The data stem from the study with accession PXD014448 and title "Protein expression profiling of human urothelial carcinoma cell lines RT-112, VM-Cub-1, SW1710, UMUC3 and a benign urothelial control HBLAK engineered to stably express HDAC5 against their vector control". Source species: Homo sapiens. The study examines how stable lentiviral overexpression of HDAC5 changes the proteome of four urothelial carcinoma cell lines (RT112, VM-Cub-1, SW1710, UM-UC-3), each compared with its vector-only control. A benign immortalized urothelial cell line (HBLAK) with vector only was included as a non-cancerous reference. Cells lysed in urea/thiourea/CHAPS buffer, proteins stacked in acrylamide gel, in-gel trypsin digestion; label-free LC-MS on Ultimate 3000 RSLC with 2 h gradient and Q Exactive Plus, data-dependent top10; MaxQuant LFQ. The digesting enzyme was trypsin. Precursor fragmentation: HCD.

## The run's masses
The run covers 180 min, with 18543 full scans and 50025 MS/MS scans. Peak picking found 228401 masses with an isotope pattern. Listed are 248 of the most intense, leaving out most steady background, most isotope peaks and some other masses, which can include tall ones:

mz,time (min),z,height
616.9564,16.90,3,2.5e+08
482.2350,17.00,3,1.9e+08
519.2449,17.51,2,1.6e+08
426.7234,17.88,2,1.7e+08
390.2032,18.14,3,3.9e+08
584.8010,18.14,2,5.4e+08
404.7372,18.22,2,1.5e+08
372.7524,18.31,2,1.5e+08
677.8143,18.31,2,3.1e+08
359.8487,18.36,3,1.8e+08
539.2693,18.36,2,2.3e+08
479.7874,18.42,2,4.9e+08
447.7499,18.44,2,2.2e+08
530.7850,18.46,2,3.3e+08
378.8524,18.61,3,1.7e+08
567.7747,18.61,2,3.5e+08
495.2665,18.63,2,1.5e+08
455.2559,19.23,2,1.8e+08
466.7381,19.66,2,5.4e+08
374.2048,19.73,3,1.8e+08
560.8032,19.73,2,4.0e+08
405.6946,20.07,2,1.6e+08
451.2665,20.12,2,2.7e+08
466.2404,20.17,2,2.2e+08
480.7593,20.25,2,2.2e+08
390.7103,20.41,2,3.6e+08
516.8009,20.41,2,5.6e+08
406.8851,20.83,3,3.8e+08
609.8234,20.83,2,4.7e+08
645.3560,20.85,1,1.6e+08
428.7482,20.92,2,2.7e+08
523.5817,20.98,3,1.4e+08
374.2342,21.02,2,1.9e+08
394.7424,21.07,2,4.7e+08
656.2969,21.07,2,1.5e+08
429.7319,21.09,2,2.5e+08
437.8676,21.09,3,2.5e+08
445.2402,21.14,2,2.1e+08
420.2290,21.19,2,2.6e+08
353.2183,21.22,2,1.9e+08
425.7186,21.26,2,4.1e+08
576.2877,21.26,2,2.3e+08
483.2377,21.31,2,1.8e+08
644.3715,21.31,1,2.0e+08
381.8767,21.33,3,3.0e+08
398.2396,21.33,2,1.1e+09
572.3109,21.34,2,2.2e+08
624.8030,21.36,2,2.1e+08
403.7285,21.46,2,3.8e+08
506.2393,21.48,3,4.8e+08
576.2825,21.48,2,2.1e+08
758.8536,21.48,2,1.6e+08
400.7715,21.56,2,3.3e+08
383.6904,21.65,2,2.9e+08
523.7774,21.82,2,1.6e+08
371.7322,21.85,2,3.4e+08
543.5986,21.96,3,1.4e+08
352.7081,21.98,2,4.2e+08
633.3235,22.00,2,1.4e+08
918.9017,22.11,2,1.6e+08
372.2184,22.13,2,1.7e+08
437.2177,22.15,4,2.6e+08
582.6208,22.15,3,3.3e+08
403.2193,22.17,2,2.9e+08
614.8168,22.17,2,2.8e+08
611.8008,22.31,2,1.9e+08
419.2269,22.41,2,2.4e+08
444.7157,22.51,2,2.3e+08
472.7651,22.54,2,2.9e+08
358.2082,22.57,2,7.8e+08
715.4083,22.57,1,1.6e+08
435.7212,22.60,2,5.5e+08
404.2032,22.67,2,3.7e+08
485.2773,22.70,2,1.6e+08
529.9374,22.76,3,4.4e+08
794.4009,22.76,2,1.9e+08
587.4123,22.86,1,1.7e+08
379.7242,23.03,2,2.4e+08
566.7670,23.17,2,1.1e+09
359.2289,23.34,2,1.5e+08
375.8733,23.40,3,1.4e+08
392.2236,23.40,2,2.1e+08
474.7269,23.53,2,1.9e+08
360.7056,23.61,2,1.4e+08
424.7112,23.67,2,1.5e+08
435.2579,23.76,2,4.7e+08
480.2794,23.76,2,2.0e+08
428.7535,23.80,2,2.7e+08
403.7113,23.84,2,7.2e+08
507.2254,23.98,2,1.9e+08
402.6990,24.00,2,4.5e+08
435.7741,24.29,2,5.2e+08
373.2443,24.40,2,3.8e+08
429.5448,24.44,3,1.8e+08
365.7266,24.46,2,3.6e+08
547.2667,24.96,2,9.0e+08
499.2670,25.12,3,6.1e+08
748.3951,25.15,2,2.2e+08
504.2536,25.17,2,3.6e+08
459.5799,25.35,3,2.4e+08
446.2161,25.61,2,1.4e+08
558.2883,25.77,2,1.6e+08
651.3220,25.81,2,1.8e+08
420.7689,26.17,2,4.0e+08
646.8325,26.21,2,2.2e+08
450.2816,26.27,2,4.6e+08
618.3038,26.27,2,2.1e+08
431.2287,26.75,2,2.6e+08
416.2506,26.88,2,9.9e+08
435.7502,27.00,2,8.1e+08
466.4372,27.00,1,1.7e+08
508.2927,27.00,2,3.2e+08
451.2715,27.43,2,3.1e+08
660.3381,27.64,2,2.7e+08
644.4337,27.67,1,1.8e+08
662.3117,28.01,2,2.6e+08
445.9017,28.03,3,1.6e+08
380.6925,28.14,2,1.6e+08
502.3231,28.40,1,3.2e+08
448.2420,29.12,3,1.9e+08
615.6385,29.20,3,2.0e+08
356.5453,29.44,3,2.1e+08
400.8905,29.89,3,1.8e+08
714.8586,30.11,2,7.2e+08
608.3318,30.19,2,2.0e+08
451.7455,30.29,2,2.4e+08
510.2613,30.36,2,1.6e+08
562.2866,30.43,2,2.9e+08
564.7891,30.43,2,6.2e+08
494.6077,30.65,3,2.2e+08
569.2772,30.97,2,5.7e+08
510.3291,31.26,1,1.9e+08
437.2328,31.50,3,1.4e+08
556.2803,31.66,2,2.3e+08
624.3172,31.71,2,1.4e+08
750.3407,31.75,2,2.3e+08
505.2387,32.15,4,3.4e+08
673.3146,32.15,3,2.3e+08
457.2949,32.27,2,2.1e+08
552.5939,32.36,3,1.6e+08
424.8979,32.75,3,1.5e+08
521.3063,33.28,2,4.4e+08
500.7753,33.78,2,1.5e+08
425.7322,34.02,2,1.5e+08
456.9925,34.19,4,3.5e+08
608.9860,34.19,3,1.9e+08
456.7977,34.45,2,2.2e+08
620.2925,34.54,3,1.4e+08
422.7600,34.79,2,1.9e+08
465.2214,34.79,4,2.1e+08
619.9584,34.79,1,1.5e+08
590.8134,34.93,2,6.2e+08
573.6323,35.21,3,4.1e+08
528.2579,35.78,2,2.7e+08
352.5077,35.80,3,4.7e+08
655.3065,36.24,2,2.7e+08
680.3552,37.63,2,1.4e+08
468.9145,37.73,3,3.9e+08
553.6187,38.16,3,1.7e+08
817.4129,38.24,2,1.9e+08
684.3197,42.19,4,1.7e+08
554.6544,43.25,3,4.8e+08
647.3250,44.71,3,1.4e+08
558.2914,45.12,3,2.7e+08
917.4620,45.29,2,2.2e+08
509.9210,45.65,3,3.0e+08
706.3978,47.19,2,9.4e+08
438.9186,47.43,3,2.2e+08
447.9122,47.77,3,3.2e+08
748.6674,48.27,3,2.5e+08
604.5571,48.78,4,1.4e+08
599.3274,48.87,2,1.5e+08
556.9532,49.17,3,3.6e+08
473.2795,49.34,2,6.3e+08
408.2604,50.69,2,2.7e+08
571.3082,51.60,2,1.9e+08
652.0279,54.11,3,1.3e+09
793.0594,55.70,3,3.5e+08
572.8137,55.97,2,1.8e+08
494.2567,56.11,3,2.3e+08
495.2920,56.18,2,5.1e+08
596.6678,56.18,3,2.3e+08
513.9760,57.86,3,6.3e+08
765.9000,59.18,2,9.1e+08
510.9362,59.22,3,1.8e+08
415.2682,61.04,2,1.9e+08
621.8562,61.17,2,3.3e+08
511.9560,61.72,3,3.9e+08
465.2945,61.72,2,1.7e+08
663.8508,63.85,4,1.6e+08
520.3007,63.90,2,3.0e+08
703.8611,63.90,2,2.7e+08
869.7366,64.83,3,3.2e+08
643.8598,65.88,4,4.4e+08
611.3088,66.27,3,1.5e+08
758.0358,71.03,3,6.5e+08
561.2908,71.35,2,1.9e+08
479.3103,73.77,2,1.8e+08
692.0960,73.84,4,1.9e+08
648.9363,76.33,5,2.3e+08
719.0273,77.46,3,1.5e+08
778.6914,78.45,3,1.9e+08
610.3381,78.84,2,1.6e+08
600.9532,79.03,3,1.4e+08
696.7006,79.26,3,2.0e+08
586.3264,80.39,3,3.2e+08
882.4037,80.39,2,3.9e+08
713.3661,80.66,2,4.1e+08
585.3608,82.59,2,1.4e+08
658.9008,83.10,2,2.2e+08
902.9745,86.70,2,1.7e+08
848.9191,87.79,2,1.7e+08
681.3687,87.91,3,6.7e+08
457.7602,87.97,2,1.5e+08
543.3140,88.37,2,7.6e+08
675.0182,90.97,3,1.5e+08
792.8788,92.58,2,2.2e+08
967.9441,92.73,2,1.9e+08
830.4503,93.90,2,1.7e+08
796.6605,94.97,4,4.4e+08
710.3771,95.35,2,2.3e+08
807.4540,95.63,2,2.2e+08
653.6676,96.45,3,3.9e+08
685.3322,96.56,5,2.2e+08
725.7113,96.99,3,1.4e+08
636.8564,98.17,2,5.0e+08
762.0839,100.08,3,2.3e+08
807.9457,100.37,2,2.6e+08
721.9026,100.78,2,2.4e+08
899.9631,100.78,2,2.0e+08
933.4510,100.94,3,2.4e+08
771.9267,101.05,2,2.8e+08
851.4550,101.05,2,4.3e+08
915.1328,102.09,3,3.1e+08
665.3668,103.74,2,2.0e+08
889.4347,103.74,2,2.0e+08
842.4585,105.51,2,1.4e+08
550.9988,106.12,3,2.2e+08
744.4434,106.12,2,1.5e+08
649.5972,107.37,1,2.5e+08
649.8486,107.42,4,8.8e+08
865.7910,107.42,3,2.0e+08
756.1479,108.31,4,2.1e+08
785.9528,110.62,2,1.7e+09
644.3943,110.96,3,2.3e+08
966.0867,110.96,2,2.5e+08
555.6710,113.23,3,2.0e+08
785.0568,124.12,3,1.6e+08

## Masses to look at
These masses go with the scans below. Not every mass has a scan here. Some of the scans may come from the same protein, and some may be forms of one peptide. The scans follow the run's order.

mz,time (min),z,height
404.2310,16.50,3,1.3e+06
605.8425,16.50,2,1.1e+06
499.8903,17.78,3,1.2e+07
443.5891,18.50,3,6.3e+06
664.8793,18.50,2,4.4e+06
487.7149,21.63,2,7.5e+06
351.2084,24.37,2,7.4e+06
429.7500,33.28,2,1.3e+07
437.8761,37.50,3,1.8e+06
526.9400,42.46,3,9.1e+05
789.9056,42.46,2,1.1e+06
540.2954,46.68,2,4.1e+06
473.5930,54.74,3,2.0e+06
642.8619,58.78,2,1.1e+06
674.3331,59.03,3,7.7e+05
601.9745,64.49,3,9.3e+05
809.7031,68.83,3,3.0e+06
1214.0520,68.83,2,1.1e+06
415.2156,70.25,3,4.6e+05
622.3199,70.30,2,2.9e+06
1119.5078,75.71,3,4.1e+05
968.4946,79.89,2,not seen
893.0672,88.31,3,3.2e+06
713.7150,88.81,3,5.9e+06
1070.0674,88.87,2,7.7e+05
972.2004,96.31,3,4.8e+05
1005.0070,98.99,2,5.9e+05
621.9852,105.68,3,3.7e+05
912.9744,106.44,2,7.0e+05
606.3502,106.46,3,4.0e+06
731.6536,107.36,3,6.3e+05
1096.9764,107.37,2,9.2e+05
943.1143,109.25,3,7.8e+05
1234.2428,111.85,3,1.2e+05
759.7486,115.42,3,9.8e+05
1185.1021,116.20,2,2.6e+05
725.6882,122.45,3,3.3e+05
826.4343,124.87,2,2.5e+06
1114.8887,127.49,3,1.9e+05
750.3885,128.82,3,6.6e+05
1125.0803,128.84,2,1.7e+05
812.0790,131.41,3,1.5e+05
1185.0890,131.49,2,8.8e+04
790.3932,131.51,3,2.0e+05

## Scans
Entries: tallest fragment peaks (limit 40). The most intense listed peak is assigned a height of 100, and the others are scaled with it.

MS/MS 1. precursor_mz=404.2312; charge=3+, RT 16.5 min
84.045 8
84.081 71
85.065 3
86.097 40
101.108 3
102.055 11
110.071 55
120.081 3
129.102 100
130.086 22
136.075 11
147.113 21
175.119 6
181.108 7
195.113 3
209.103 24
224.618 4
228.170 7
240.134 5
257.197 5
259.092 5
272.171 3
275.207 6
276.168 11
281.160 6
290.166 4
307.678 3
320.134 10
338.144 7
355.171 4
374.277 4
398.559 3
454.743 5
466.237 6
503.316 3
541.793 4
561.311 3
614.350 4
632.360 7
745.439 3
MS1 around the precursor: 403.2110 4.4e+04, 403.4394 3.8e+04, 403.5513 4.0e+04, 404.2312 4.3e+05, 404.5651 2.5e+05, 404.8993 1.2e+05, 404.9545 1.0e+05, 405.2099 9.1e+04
Peptide: HAEKIEEVKK
ID confidence: 0.99
Peak labels:
y1	147.113
y2	275.207
y3	374.277
y4	503.316
y5	632.360
y6	745.439
b2	209.103
b3	338.144
b4	466.237
b5++	290.166
y1-H2O	129.102
y1-NH3	130.086
y2-H2O	257.197
y5-H2O	614.350
y5-H2O++	307.678
b3-H2O	320.134
b4-H2O++	224.618
b5-H2O	561.311
b5-H2O++	281.160
a2	181.108
prec-NH3+++	398.559
int. VK	228.170
int. EE	259.092
E-H2O immonium	84.045
K-NH3 immonium	84.081
L/I immonium	86.097
K immonium	101.108
E immonium	102.055
H immonium	110.071

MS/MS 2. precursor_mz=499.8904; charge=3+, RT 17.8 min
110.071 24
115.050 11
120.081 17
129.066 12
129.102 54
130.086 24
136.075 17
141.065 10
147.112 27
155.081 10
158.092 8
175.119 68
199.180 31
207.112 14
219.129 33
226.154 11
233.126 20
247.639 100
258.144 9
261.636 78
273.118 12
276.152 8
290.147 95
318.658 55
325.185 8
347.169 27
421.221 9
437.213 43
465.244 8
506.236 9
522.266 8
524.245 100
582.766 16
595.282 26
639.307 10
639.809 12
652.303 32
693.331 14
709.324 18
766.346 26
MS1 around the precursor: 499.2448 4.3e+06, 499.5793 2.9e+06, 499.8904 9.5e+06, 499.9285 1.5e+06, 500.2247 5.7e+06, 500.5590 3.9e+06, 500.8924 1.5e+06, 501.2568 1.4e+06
Peptide: [-17.0265]-QFLDFGSVNAC[+57.0215]EK
ID confidence: 0.70
Also possible: anything else (confidence 0.30)
Peak labels:
y1	147.112
y2	276.152
y9++	506.236
y1-H2O	129.102
y1-NH3	130.086
y2-H2O	258.144
F immonium	120.081

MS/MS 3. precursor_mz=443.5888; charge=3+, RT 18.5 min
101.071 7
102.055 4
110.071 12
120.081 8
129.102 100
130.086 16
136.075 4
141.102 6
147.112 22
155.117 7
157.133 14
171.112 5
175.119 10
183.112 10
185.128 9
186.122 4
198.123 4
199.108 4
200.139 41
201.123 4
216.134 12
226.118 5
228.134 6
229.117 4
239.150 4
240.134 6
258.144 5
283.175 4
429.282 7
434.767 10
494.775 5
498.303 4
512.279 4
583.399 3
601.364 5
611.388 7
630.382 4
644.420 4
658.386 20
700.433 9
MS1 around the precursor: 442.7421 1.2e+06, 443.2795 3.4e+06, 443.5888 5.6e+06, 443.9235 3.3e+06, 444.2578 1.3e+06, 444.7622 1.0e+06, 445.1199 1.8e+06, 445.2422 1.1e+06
Peptide: NILDSKPTANKK
ID confidence: 0.90
Peak labels:
y1	147.112
y6	658.386
y9++	494.775
b2	228.134
y1-H2O	129.102
y1-NH3	130.086
a2	200.139
int. PTANK	512.279

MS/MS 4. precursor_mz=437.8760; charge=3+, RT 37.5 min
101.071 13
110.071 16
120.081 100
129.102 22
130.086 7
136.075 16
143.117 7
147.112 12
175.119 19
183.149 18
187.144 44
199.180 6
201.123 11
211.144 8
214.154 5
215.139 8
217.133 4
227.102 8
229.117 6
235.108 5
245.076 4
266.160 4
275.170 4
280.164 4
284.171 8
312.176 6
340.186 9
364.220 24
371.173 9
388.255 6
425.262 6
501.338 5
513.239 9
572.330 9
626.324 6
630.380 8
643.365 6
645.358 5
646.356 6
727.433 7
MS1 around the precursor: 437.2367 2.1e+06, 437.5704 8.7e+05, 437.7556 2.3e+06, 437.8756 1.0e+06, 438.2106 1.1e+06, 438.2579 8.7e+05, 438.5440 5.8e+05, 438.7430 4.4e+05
Peptide: FDENYAFLHR
ID confidence: 0.99
Peak labels:
y1	175.119
y2	312.176
y3	425.262
y4	572.330
y5	643.365
a2	235.108
H immonium	110.071
F immonium	120.081
Y immonium	136.075

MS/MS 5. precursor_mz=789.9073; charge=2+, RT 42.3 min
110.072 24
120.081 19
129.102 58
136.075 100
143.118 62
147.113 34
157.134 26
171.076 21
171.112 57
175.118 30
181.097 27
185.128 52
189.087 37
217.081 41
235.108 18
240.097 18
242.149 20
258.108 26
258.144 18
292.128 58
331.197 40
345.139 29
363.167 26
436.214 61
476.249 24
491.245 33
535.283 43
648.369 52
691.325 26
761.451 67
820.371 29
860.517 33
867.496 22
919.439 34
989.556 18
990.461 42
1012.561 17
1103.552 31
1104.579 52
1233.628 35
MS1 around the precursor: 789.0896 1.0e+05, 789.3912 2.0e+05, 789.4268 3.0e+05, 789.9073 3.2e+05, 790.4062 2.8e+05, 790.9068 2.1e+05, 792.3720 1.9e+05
Peptide: IAYQLAVEAESEQK
ID confidence: 0.99
Peak labels:
y1	147.113
y4	491.245
y6	691.325
y7	820.371
y8	919.439
y9	990.461
y10	1103.552
b2	185.128
b4	476.249
y1-H2O	129.102
y2-NH3	258.144
a2	157.134
int. SEQ	345.139
int. AYQ	363.167
Y immonium	136.075

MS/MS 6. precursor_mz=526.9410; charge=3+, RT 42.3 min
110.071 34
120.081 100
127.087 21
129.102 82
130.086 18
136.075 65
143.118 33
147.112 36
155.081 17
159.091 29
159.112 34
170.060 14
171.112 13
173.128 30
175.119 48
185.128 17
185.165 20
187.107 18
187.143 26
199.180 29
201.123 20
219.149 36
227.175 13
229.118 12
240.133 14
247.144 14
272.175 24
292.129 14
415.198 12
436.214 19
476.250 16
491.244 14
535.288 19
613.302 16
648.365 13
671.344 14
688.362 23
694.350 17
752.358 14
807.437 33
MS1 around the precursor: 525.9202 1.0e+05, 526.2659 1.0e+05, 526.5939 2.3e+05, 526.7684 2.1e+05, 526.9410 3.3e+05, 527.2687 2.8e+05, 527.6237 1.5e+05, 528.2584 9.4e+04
The same neutral mass as scan 5, at another charge and at about the same time. Recurring here: scan 5's b2, b4, y1 and y4.
Peptide: IAYQLAVEAESEQK
ID confidence: 0.90
Peak labels:
y1	147.112
y4	491.244
b2	185.128
b4	476.250
y1-H2O	129.102
y1-NH3	130.086
Y immonium	136.075

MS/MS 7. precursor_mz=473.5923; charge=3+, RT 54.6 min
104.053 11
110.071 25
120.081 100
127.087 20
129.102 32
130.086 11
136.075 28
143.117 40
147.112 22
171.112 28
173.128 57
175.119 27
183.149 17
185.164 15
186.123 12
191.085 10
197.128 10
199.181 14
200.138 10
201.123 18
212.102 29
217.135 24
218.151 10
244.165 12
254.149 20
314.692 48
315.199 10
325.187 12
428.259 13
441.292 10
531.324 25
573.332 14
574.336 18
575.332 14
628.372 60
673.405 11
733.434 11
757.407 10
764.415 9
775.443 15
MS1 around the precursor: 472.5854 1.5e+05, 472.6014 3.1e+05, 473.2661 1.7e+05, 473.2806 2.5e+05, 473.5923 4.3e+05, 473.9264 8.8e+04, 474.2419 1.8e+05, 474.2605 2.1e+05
Peptide: SLPNILTDDRFK
ID confidence: 0.60
Also possible: anything else (confidence 0.40)
Peak labels:
y1	147.112
b2	201.123
y1-H2O	129.102
y1-NH3	130.086
y3-NH3++	217.135
a2	173.128
int. LPN	325.187
F immonium	120.081

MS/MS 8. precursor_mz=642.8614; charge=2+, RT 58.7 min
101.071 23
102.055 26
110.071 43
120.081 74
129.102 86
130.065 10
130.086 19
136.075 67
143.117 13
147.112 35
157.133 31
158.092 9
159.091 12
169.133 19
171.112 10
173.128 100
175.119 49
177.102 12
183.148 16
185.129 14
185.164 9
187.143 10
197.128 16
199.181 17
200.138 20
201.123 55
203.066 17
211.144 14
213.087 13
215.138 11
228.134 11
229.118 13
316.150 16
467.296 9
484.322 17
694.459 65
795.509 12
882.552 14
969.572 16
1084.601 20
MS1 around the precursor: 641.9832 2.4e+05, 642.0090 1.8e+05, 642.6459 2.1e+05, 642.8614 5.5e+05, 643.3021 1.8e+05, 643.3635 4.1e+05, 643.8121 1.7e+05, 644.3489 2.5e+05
Peptide: SLDSSTPLPIVR
ID confidence: 0.99
Peak labels:
y1	175.119
y4	484.322
y6	694.459
y7	795.509
y9	969.572
y10	1084.601
b2	201.123
b3	316.150
y1-NH3	158.092
y4-NH3	467.296
a2	173.128

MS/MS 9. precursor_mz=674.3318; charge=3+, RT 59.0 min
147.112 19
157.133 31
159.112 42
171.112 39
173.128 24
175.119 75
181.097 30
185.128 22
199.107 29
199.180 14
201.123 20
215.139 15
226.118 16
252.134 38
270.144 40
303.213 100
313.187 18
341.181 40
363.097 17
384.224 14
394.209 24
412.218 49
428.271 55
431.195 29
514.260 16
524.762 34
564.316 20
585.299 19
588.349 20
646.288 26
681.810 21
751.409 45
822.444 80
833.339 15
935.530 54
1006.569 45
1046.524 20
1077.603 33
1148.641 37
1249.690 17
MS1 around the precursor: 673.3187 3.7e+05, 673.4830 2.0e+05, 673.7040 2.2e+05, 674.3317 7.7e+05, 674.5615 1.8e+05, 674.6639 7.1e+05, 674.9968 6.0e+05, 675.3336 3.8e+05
Peptide: LASC[+57.0215]DIVVDVGGEYDPRR
ID confidence: 0.60
Also possible: anything else (confidence 0.40)
Peak labels:
y1	175.119
y3	428.271
y9++	524.762
b2	185.128
a2	157.133

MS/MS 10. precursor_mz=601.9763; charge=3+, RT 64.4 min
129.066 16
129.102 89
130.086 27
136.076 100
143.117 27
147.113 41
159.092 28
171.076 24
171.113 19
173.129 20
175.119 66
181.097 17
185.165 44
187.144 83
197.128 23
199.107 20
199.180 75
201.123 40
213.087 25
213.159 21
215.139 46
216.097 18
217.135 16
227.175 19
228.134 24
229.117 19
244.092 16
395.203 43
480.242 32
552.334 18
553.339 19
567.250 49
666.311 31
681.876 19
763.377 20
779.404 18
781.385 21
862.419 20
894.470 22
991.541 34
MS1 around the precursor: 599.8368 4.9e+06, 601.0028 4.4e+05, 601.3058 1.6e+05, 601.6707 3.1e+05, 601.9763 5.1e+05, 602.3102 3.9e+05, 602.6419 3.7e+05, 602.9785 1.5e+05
Peptide: ELHSVASGIMLVGDGYR
ID confidence: 0.90
Peak labels:
y1	175.119
y3	395.203
y5	567.250
y6	666.311
y7	779.404
b8	781.385
b9	894.470
b8-H2O	763.377
a2	215.139
int. ASG	216.097
Y immonium	136.076

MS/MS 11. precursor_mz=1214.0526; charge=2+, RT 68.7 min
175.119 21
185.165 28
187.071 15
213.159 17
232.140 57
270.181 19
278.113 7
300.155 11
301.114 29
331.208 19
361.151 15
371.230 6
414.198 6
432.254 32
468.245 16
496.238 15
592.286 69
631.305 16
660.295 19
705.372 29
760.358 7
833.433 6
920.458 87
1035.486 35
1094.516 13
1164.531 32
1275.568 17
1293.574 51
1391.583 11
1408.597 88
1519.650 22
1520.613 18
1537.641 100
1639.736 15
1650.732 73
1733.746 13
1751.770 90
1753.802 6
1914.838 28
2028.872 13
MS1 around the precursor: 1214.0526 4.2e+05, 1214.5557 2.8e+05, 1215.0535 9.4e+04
Peptide: VLGENYTLEDEEDSQIC[+57.0215]TVGR
ID confidence: 0.99
Peak labels:
y1	175.119
y2	232.140
y3	331.208
y4	432.254
y5	592.286
y6	705.372
y7	833.433
y8	920.458
y9	1035.486
y10	1164.531
y11	1293.574
y12	1408.597
y13	1537.641
y14	1650.732
y15	1751.770
y16	1914.838
y17	2028.872
b2	213.159
b3	270.181
y11-H2O	1275.568
y12-NH3	1391.583
y13-NH3	1520.613
y15-H2O	1733.746
b5-NH3	496.238
b7-NH3	760.358
a2	185.165
int. GE	187.071
int. NY	278.113
int. LGE	300.155
int. GEN	301.114
int. C[+57.0215]TV	361.151
int. LGEN	414.198

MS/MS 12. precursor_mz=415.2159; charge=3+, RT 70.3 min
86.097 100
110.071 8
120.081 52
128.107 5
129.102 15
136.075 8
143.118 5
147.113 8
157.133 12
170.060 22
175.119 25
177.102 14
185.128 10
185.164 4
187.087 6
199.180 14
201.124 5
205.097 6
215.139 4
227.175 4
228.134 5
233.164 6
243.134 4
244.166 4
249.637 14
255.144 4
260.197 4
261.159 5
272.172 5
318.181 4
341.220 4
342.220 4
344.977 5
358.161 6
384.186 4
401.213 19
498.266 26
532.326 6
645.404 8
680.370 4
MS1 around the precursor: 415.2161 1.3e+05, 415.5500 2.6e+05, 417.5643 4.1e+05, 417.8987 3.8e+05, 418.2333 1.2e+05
Peptide: GFLEDLAPPER
ID confidence: 0.99
Peak labels:
y1	175.119
y3	401.213
y4	498.266
y4++	249.637
b2	205.097
b3	318.181
y3-NH3	384.186
b2-H2O	187.087
a2	177.102
int. LA-CO	157.133
int. LA	185.128
int. LE-CO	215.139
int. FL-CO	233.164
int. LE	243.134
int. FL	261.159
int. LED	358.161
L/I immonium	86.097
F immonium	120.081

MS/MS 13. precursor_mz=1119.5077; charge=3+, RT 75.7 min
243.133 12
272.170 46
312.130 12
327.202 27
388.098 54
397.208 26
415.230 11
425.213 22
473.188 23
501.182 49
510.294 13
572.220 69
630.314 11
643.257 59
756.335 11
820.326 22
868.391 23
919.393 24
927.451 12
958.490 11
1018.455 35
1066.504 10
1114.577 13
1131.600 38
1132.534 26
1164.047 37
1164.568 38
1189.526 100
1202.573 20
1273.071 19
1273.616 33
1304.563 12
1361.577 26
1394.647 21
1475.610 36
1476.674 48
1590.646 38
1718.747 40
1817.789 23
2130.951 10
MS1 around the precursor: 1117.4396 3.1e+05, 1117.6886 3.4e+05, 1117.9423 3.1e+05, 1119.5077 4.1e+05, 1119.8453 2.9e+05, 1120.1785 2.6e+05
Peptide: VQVQDNEGC[+57.0215]PVEALVKDNGN[+0.9840]GTYSC[+57.0215]SYVPR
ID confidence: 0.90
Peak labels:
y2	272.170
y7	868.391
y10	1189.526
y11	1304.563
y12	1361.577
y13	1475.610
y14	1590.646
y15	1718.747
y16	1817.789
y19	2130.951
y21++	1164.047
b3	327.202
b19-NH3++	1018.455
int. PVEA	397.208
int. PVEAL	510.294

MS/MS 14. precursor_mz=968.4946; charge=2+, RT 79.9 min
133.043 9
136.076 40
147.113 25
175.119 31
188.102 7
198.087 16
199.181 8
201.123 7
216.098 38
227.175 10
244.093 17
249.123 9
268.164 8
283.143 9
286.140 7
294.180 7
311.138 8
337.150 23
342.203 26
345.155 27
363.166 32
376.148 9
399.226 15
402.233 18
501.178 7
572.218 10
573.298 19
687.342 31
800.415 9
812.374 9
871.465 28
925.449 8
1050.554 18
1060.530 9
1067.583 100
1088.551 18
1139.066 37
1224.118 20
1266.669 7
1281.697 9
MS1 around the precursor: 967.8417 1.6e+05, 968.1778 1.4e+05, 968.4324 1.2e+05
Peptide: NTFYETLPVAINGNGPTK
ID confidence: 0.99
Peak labels:
y1	147.113
y4	402.233
y6	573.298
y7	687.342
y9	871.465
y11	1067.583
b2	216.098
b3	363.166
y11-NH3	1050.554
b2-H2O	198.087
b3-H2O	345.155
a2	188.102
int. TF	249.123
int. PVA	268.164
int. FY-CO	283.143
int. FY	311.138
Y immonium	136.076

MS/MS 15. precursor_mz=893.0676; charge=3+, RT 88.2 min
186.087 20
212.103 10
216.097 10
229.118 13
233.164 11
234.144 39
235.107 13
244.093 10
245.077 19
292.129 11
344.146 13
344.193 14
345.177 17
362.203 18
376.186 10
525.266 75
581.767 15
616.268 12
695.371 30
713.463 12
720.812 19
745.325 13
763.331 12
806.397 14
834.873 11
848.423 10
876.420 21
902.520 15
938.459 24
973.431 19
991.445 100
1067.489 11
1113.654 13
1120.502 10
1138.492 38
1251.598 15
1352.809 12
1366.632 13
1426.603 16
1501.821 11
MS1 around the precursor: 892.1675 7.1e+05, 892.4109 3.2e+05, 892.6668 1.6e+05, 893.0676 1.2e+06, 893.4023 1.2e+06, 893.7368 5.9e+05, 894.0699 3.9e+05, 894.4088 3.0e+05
Peptide: EAQRDYLDFLDDEEDQGIYQSK
ID confidence: 0.99
Peak labels:
y2	234.144
y3	362.203
y4	525.266
y6	695.371
y8	938.459
y9	1067.489
y12	1426.603
b6	763.331
b7	876.420
b8	991.445
b10	1251.598
b11	1366.632
y3-H2O	344.193
y3-NH3	345.177
y7-NH3	806.397
y14-H2O++	834.873
b5-NH3++	292.129
b6-H2O	745.325
b8-H2O	973.431
b9-H2O	1120.502
a7	848.423
int. QG	186.087
int. QS	216.097
int. LD	229.118
int. DQ	244.093
int. DE	245.077
int. LDD	344.146
int. LDF	376.186

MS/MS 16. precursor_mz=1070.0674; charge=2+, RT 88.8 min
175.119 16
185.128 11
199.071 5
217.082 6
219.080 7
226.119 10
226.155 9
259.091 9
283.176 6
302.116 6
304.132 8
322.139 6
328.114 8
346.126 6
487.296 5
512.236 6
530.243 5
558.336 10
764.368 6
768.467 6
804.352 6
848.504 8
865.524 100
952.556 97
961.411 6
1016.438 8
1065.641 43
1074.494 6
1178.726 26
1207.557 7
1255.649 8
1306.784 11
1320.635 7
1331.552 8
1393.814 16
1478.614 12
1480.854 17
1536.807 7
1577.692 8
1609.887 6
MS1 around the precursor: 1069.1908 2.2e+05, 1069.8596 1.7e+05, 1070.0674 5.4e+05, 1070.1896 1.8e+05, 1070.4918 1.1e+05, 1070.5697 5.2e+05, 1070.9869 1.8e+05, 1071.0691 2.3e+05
Peptide: ALEESESSQLISPPLAQAIR
ID confidence: 0.99
Peak labels:
y1	175.119
y4	487.296
y5	558.336
y7	768.467
y8	865.524
y9	952.556
y10	1065.641
y11	1178.726
y12	1306.784
y13	1393.814
y14	1480.854
y15	1609.887
b2	185.128
b5	530.243
b9	961.411
b10	1074.494
y8-NH3	848.504
b5-H2O	512.236
int. ES-H2O	199.071
int. ES	217.082
int. EE	259.091
int. EES-H2O	328.114
int. EES	346.126

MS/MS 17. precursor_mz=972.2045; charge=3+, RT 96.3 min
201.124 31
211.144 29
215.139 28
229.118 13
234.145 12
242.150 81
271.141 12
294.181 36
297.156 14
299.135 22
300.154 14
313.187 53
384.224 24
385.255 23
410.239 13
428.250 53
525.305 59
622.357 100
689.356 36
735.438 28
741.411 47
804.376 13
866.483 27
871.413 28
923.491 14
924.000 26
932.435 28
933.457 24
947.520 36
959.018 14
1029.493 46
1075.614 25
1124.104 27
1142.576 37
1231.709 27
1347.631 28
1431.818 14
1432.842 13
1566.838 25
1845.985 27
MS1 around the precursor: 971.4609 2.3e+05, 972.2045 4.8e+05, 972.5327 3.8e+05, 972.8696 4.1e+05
Peptide: LQAAATLTEVAN[+0.9840]GIESLGVKPDLPPPPSK
ID confidence: 0.60
Also possible: anything else (confidence 0.40)
Peak labels:
y2	234.145
y4	428.250
y5	525.305
y6	622.357
y7	735.438
y9	947.520
y10	1075.614
y12	1231.709
y14	1431.818
y18	1845.985
y18++	923.491
y19++	959.018
b2	242.150
b3	313.187
b4	384.224
y4-H2O	410.239
int. SL	201.124
int. LP	211.144
int. TL	215.139
int. EV	229.118
int. QAA	271.141
int. EVA	300.154
y18++ isotope	924.000

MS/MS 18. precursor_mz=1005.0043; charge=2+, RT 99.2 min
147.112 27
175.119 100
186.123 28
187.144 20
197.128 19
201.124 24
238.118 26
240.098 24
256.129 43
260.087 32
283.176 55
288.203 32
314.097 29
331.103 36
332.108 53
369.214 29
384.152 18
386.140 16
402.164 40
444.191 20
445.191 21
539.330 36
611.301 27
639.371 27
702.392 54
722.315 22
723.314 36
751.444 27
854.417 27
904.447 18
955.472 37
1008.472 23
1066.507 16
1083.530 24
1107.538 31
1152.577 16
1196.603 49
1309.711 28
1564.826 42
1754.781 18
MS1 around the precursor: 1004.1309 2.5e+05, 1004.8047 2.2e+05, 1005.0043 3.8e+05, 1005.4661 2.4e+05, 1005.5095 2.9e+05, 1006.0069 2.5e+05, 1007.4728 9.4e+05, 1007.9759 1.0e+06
Peptide: ESDLPSAILQTSGVSEFTK
ID confidence: 0.99
Peak labels:
y1	147.112
y5	611.301
y8	854.417
y9	955.472
y10	1083.530
y11	1196.603
y12	1309.711
y15	1564.826
b3	332.108
b4	445.191
y10-NH3	1066.507
b3-H2O	314.097
int. PSA-H2O	238.118
int. PSA	256.129
int. LPSA	369.214

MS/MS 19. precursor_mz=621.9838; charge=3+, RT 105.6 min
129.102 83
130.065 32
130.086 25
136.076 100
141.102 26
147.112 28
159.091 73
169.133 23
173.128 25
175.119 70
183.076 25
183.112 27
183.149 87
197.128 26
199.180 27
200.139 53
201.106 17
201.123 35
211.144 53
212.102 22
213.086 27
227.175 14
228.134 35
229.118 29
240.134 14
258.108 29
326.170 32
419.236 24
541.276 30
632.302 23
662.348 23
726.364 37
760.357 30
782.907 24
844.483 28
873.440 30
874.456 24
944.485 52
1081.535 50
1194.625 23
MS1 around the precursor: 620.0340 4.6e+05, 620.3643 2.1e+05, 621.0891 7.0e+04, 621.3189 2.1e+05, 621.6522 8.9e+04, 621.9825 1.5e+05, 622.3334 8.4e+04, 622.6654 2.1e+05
Peptide: unknown

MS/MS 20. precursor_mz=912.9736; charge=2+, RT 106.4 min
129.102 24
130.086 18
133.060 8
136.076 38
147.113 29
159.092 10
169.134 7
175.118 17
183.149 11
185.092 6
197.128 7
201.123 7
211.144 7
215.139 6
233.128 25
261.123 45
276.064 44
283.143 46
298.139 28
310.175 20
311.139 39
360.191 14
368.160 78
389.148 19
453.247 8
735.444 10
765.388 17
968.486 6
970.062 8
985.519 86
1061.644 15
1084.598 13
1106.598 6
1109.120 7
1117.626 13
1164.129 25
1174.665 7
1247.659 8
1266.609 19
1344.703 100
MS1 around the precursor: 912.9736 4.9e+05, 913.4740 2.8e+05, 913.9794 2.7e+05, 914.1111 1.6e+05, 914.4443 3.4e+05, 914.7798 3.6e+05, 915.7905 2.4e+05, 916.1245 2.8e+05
Peptide: FYGLPYVPNTAWQLR
ID confidence: 0.99
Peak labels:
y1	175.118
y8	985.519
y9	1084.598
y10	1247.659
y11	1344.703
b2	311.139
b3	368.160
y8-NH3	968.486
a2	283.143
int. VP-CO	169.134
int. LP-CO	183.149
int. VP	197.128
int. LP	211.144
int. PY-CO	233.128
int. PY	261.123
int. PYV	360.191
Y immonium	136.076
W immonium	159.092

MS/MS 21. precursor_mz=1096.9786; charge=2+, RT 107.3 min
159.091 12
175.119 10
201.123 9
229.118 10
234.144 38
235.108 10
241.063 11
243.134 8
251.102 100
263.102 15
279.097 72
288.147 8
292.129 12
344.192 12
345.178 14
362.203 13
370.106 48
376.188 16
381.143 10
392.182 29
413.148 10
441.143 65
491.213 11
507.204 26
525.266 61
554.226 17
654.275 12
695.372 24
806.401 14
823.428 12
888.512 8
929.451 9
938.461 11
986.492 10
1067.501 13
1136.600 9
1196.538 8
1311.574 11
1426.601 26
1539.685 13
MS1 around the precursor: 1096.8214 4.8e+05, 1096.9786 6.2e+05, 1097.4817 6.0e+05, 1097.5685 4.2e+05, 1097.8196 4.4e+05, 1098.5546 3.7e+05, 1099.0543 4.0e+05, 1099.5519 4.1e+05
Relative to scan 15, this peptide measures about 484.24 Da lighter. The peaks in common include scan 15's y2, y3, y4, y6, y8, y9 and y12. Shifted by that mass: scan 15's b6 to 279.097 (b2 here), b7 to 392.182 (b3 here), b8 to 507.204 (b4 here).
Peptide: DYLDFLDDEEDQGIYQSK
ID confidence: 0.99
Peak labels:
y2	234.144
y3	362.203
y4	525.266
y6	695.372
y7	823.428
y8	938.461
y9	1067.501
y10	1196.538
y11	1311.574
y12	1426.601
y13	1539.685
b2	279.097
b3	392.182
b4	507.204
b5	654.275
y3-H2O	344.192
y3-NH3	345.178
y7-NH3	806.401
a2	251.102
int. LD-CO	201.123
int. LD	229.118
int. DF-CO	235.108
int. DF	263.102
int. YQ	292.129
int. LDF	376.188
int. DFLD	491.213

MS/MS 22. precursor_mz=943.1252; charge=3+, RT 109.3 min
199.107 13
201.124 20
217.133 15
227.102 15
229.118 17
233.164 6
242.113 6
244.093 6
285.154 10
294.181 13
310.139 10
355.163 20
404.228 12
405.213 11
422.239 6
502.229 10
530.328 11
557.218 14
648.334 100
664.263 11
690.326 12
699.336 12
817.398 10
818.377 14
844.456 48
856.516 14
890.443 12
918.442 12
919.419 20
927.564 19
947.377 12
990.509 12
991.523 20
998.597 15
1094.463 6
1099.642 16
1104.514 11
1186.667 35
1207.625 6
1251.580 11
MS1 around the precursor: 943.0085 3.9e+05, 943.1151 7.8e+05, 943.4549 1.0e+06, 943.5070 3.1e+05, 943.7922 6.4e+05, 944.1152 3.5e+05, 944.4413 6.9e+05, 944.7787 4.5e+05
Peptide: SGPFGQLFRPDNFIFGQTGAGNN[+0.9840]WAK
ID confidence: 0.55
Also possible: SGPFGQLFRPDNFIFGQTGAGN[+0.9840]NWAK (confidence 0.25); anything else (confidence 0.20)
The doubt is over which residue is modified.
Peak labels under the best match:
y3	404.228
y6	690.326
y8	818.377
y9	919.419
y11	1104.514
y12	1251.580
b3	242.113
b9	990.509
y2-NH3	201.124
y4-NH3	502.229
b8-NH3	817.398

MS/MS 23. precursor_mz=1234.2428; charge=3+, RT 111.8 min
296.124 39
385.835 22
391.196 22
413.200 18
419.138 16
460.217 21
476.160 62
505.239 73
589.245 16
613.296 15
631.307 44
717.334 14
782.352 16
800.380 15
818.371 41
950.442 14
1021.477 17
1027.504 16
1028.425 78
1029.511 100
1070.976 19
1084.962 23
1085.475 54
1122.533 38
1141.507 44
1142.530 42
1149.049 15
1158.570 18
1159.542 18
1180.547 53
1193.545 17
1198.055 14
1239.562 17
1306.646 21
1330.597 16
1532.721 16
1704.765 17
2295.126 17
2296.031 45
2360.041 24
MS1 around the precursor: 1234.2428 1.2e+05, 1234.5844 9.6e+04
Peptide: C[+57.0215]Q[-17.0265]FGLAQEC[+57.0215]LHHAQDYGGLLLLATASGNANM[+15.9949]VNK
ID confidence: 0.35
Also possible: anything else (confidence 0.65)
Peak labels:
y9	950.442
y10	1021.477
y11	1122.533
y12	1193.545
y13	1306.646
b3	419.138
b4	476.160
b5	589.245
b18++	1028.425
b19++	1084.962
b20++	1141.507
b21++	1198.055
int. YGGL	391.196

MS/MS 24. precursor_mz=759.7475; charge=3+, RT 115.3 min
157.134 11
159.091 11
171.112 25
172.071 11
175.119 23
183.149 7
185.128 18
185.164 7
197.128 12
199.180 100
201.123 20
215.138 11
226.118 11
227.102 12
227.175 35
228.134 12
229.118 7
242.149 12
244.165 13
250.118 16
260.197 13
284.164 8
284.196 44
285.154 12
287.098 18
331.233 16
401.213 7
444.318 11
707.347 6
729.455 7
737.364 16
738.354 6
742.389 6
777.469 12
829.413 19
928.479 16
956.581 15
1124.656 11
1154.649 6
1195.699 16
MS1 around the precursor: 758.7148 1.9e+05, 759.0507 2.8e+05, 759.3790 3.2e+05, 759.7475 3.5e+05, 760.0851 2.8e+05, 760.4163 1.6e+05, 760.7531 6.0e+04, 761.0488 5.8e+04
Peptide: not identified

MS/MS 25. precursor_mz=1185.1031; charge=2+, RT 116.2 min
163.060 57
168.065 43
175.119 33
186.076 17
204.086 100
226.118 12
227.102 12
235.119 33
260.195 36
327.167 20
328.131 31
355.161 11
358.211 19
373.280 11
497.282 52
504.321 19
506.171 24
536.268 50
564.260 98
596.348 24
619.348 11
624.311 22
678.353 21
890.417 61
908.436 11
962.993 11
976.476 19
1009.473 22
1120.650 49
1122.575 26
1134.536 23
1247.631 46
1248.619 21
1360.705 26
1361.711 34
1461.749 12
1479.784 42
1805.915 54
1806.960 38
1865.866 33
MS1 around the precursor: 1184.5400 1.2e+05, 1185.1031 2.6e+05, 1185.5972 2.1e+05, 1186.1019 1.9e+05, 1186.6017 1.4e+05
Peptide: C[+39.9949]IAVHPTQPFILTSSDDMLIK
ID confidence: 0.70
Also possible: anything else (confidence 0.30)
Peak labels:
y2	260.195
y3	373.280
y4	504.321
y5	619.348
y8	908.436
y9	1009.473
y10	1122.575
y13	1479.784
y16	1805.915
b3	328.131
b5	564.260
b8	890.417
b10	1134.536
b11	1247.631
b11++	624.311
b12	1360.705
b13	1461.749
b17	1865.866
y17-H2O++	962.993
int. QP	226.118
int. HP	235.119
int. PTQ	327.167
int. PFI	358.211
b12 isotope	1361.711

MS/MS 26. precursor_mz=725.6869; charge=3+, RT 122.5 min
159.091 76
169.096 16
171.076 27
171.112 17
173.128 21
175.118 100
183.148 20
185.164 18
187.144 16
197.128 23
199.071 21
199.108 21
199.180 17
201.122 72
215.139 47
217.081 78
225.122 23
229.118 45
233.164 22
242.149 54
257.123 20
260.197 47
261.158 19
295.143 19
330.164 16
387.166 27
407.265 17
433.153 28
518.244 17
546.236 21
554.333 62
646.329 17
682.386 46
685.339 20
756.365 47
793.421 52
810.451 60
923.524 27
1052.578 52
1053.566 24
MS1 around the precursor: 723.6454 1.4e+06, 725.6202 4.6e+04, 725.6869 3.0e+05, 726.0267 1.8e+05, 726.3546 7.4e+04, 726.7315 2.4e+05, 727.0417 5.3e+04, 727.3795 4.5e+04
Peptide: TDSEIYEDAVELQQFFIK
ID confidence: 0.99
Peak labels:
y2	260.197
y3	407.265
y4	554.333
y5	682.386
y6	810.451
y7	923.524
y8	1052.578
b2	217.081
b4	433.153
b5	546.236
y6-NH3	793.421
b2-H2O	199.071
a5	518.244
int. SEI	330.164

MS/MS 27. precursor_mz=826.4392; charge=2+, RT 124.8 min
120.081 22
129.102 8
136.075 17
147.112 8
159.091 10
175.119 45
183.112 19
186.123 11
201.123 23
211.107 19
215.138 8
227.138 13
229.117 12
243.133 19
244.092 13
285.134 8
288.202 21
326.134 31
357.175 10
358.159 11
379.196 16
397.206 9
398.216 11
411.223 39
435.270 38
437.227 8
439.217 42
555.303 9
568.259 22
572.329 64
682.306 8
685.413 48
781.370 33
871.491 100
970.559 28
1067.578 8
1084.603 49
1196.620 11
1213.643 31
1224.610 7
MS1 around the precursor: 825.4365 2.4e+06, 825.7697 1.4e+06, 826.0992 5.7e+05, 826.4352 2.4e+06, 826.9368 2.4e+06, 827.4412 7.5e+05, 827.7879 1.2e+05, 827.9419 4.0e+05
Peptide: [-17.0265]-QVDLENVWLHFIR
ID confidence: 0.90
Peak labels:
y1	175.119
y2	288.202
y3	435.270
y4	572.329
y5	685.413
y6	871.491
y7	970.559
y8	1084.603
y9	1213.643
b2	211.107
b3	326.134
b4	439.217
b5	568.259
b6	682.306
b7	781.370
y4-NH3	555.303
y8-NH3	1067.578
y9-NH3	1196.620
a2	183.112
a4	411.223
int. DL-CO	201.123
int. LE-CO	215.138
int. DL	229.117
int. LE	243.133
int. EN	244.092
int. HF	285.134
int. LEN	357.175
int. DLE	358.159
int. LHF	398.216
int. WLH	437.227
F immonium	120.081
W immonium	159.091

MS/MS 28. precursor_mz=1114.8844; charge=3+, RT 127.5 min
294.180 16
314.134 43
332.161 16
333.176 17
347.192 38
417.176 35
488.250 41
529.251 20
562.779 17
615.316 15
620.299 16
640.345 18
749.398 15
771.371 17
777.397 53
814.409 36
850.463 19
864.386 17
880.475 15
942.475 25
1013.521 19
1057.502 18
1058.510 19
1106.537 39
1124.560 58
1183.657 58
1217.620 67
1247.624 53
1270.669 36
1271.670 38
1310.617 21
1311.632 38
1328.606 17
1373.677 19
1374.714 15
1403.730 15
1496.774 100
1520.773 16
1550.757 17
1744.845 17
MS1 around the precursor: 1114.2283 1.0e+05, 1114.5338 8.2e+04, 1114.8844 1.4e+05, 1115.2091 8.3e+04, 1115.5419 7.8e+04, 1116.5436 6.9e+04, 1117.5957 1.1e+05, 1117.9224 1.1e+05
Peptide: EILHFHYTTWPDFGVPESPASFLNFLFK with an M+3 precursor
ID confidence: 0.90
Peak labels:
y2	294.180
y10	1183.657
y11	1270.669
y13	1496.774
b5	640.345
b6	777.397
b14	1744.845
b9-H2O	1124.560
b9-H2O++	562.779
b10-H2O	1310.617
int. PES	314.134
int. PDFG	417.176
y11 isotope	1271.670
b10-H2O isotope	1311.632

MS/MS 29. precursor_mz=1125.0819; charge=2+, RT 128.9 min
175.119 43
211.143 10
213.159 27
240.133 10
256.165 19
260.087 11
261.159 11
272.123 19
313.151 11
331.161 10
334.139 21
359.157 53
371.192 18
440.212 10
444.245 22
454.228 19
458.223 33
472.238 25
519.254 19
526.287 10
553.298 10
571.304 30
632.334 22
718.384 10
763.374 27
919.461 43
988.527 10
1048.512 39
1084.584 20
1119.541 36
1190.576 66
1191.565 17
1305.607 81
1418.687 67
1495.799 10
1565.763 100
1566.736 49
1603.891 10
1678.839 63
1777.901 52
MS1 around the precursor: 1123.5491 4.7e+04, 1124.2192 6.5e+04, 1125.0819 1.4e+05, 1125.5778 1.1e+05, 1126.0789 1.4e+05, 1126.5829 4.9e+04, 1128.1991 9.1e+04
Peptide: ISDGVVLFIDAAEGVMLNTER
ID confidence: 0.99
Peak labels:
y1	175.119
y4	519.254
y5	632.334
y6	763.374
y8	919.461
y9	1048.512
y10	1119.541
y11	1190.576
y12	1305.607
y13	1418.687
y14	1565.763
y15	1678.839
y16	1777.901
b5	472.238
b6	571.304
b5-H2O	454.228
b6-H2O	553.298
a5	444.245
int. VL	213.159
int. GVV	256.165
int. SDG	260.087
int. LF	261.159
int. DGV	272.123
int. SDGV	359.157
int. DGVV	371.192
int. LNTE	458.223

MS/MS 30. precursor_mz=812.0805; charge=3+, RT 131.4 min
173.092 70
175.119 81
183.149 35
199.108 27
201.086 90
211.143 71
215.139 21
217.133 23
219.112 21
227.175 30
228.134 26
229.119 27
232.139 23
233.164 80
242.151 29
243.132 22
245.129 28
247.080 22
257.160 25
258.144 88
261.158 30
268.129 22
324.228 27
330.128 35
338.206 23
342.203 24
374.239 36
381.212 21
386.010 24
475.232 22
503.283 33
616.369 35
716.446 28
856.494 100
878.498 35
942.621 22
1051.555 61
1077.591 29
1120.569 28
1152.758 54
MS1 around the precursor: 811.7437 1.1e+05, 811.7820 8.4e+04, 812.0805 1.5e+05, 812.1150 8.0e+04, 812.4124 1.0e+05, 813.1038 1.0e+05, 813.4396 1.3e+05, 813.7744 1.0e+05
Peptide: AEEFAVFSPFMVAQYVLEVQK with an M+2 precursor
ID confidence: 0.90
Peak labels:
y3	374.239
y4	503.283
y5	616.369
y7	878.498
y9	1077.591
b2	201.086
b3	330.128
y2-H2O	257.160
y2-NH3	258.144
a2	173.092
int. VLE	342.203

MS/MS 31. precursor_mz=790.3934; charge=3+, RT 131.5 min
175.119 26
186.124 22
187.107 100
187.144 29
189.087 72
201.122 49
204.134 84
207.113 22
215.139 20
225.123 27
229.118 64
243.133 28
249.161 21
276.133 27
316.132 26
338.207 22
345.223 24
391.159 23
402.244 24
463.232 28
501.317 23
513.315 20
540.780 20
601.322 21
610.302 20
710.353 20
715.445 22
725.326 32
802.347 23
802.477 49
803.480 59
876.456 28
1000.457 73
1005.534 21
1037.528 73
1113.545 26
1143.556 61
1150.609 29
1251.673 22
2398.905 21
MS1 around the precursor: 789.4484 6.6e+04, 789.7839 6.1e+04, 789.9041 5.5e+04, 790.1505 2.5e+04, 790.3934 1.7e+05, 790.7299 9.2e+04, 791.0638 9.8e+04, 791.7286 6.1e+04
Peptide: LTGGGGTEEILDIIFQDFC[+57.0215]VGK
ID confidence: 0.90
Peak labels:
y2	204.134
y4	463.232
y5	610.302
y6	725.326
y8	1000.457
y9	1113.545
b2	215.139
b9	802.347
b12	1143.556
y2-H2O	186.124
y2-NH3	187.107
a2	187.144
int. FQD	391.159

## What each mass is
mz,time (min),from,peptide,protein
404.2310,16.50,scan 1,HAEKIEEVKK,SRRT
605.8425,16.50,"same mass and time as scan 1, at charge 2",HAEKIEEVKK,SRRT
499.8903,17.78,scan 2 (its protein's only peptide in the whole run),[-17.0265]-QFLDFGSVNAC[+57.0215]EK (uncertain),"PDK1, if the peptide is right (rests on one peptide)"
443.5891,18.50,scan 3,NILDSKPTANKK,CORO1C
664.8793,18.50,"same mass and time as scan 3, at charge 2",NILDSKPTANKK,CORO1C
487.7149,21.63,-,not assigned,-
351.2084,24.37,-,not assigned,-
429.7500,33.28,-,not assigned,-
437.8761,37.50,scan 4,FDENYAFLHR,APOBEC3B
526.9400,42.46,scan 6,IAYQLAVEAESEQK,COPB2
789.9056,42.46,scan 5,IAYQLAVEAESEQK,COPB2
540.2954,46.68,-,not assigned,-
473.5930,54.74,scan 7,SLPNILTDDRFK (uncertain),"NOL10, if the peptide is right"
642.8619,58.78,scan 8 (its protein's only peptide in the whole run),SLDSSTPLPIVR,URB2 (rests on one peptide)
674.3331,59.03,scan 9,LASC[+57.0215]DIVVDVGGEYDPRR (uncertain),"MYG1, if the peptide is right"
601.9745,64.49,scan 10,ELHSVASGIMLVGDGYR,P3H2
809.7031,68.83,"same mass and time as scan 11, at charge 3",VLGENYTLEDEEDSQIC[+57.0215]TVGR,EFTUD2
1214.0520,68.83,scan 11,VLGENYTLEDEEDSQIC[+57.0215]TVGR,EFTUD2
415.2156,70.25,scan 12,GFLEDLAPPER,NUP98
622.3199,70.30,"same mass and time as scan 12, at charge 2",GFLEDLAPPER,NUP98
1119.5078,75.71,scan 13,VQVQDNEGC[+57.0215]PVEALVKDNGN[+0.9840]GTYSC[+57.0215]SYVPR,FLNA
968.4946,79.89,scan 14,NTFYETLPVAINGNGPTK,PLOD2
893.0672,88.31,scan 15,EAQRDYLDFLDDEEDQGIYQSK,MCM3
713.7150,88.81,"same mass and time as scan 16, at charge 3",ALEESESSQLISPPLAQAIR,TMPO
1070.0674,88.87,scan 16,ALEESESSQLISPPLAQAIR,TMPO
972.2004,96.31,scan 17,LQAAATLTEVAN[+0.9840]GIESLGVKPDLPPPPSK (uncertain),"HCFC1, if the peptide is right"
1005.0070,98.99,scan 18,ESDLPSAILQTSGVSEFTK,CDC5L
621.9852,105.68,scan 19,not assigned,-
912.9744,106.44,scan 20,FYGLPYVPNTAWQLR,MIPEP
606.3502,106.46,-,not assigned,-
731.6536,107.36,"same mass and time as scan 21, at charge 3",DYLDFLDDEEDQGIYQSK,MCM3
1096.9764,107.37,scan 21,DYLDFLDDEEDQGIYQSK,MCM3
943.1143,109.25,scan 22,SGPFGQLFRPDNFIFGQTGAGNN[+0.9840]WAK (uncertain),"TUBB6, if the peptide is right"
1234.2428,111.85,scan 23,C[+57.0215]Q[-17.0265]FGLAQEC[+57.0215]LHHAQDYGGLLLLATASGNANM[+15.9949]VNK (only a guess),"COPB2, if the peptide is right"
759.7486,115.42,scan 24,not assigned,-
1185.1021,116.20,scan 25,C[+39.9949]IAVHPTQPFILTSSDDMLIK (uncertain),"COPB2, if the peptide is right"
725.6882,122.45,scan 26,TDSEIYEDAVELQQFFIK,PBRM1
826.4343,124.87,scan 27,[-17.0265]-QVDLENVWLHFIR,PLOD2
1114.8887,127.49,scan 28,EILHFHYTTWPDFGVPESPASFLNFLFK with an M+3 precursor,PTPN1
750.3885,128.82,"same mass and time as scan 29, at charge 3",ISDGVVLFIDAAEGVMLNTER,EFTUD2
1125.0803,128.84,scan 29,ISDGVVLFIDAAEGVMLNTER,EFTUD2
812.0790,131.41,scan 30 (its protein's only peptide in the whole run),AEEFAVFSPFMVAQYVLEVQK with an M+2 precursor,URB2 (rests on one peptide)
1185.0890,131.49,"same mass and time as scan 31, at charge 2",LTGGGGTEEILDIIFQDFC[+57.0215]VGK,GTPBP3
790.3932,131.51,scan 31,LTGGGGTEEILDIIFQDFC[+57.0215]VGK,GTPBP3

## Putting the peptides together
- Scans 8 and 30: 2 peptides of Unhealthy ribosome biogenesis protein 2 homolog (URB2, Q14146). These scans cover residues 555-566 and 1439-1459 of its 1524 residues.
- Scans 11 and 29: 2 peptides of 116 kDa U5 small nuclear ribonucleoprotein component (EFTUD2, Q15029). These scans cover residues 221-241 and 509-529 of its 972 residues.
- Scans 14 and 27: 2 peptides of Procollagen-lysine,2-oxoglutarate 5-dioxygenase 2 (PLOD2, O00469). These scans cover residues 242-259 and 615-627 of its 737 residues.
- Scans 15 and 21: 2 peptides of DNA replication licensing factor MCM3 (MCM3, P25205). These scans cover residues 14-35 of its 808 residues.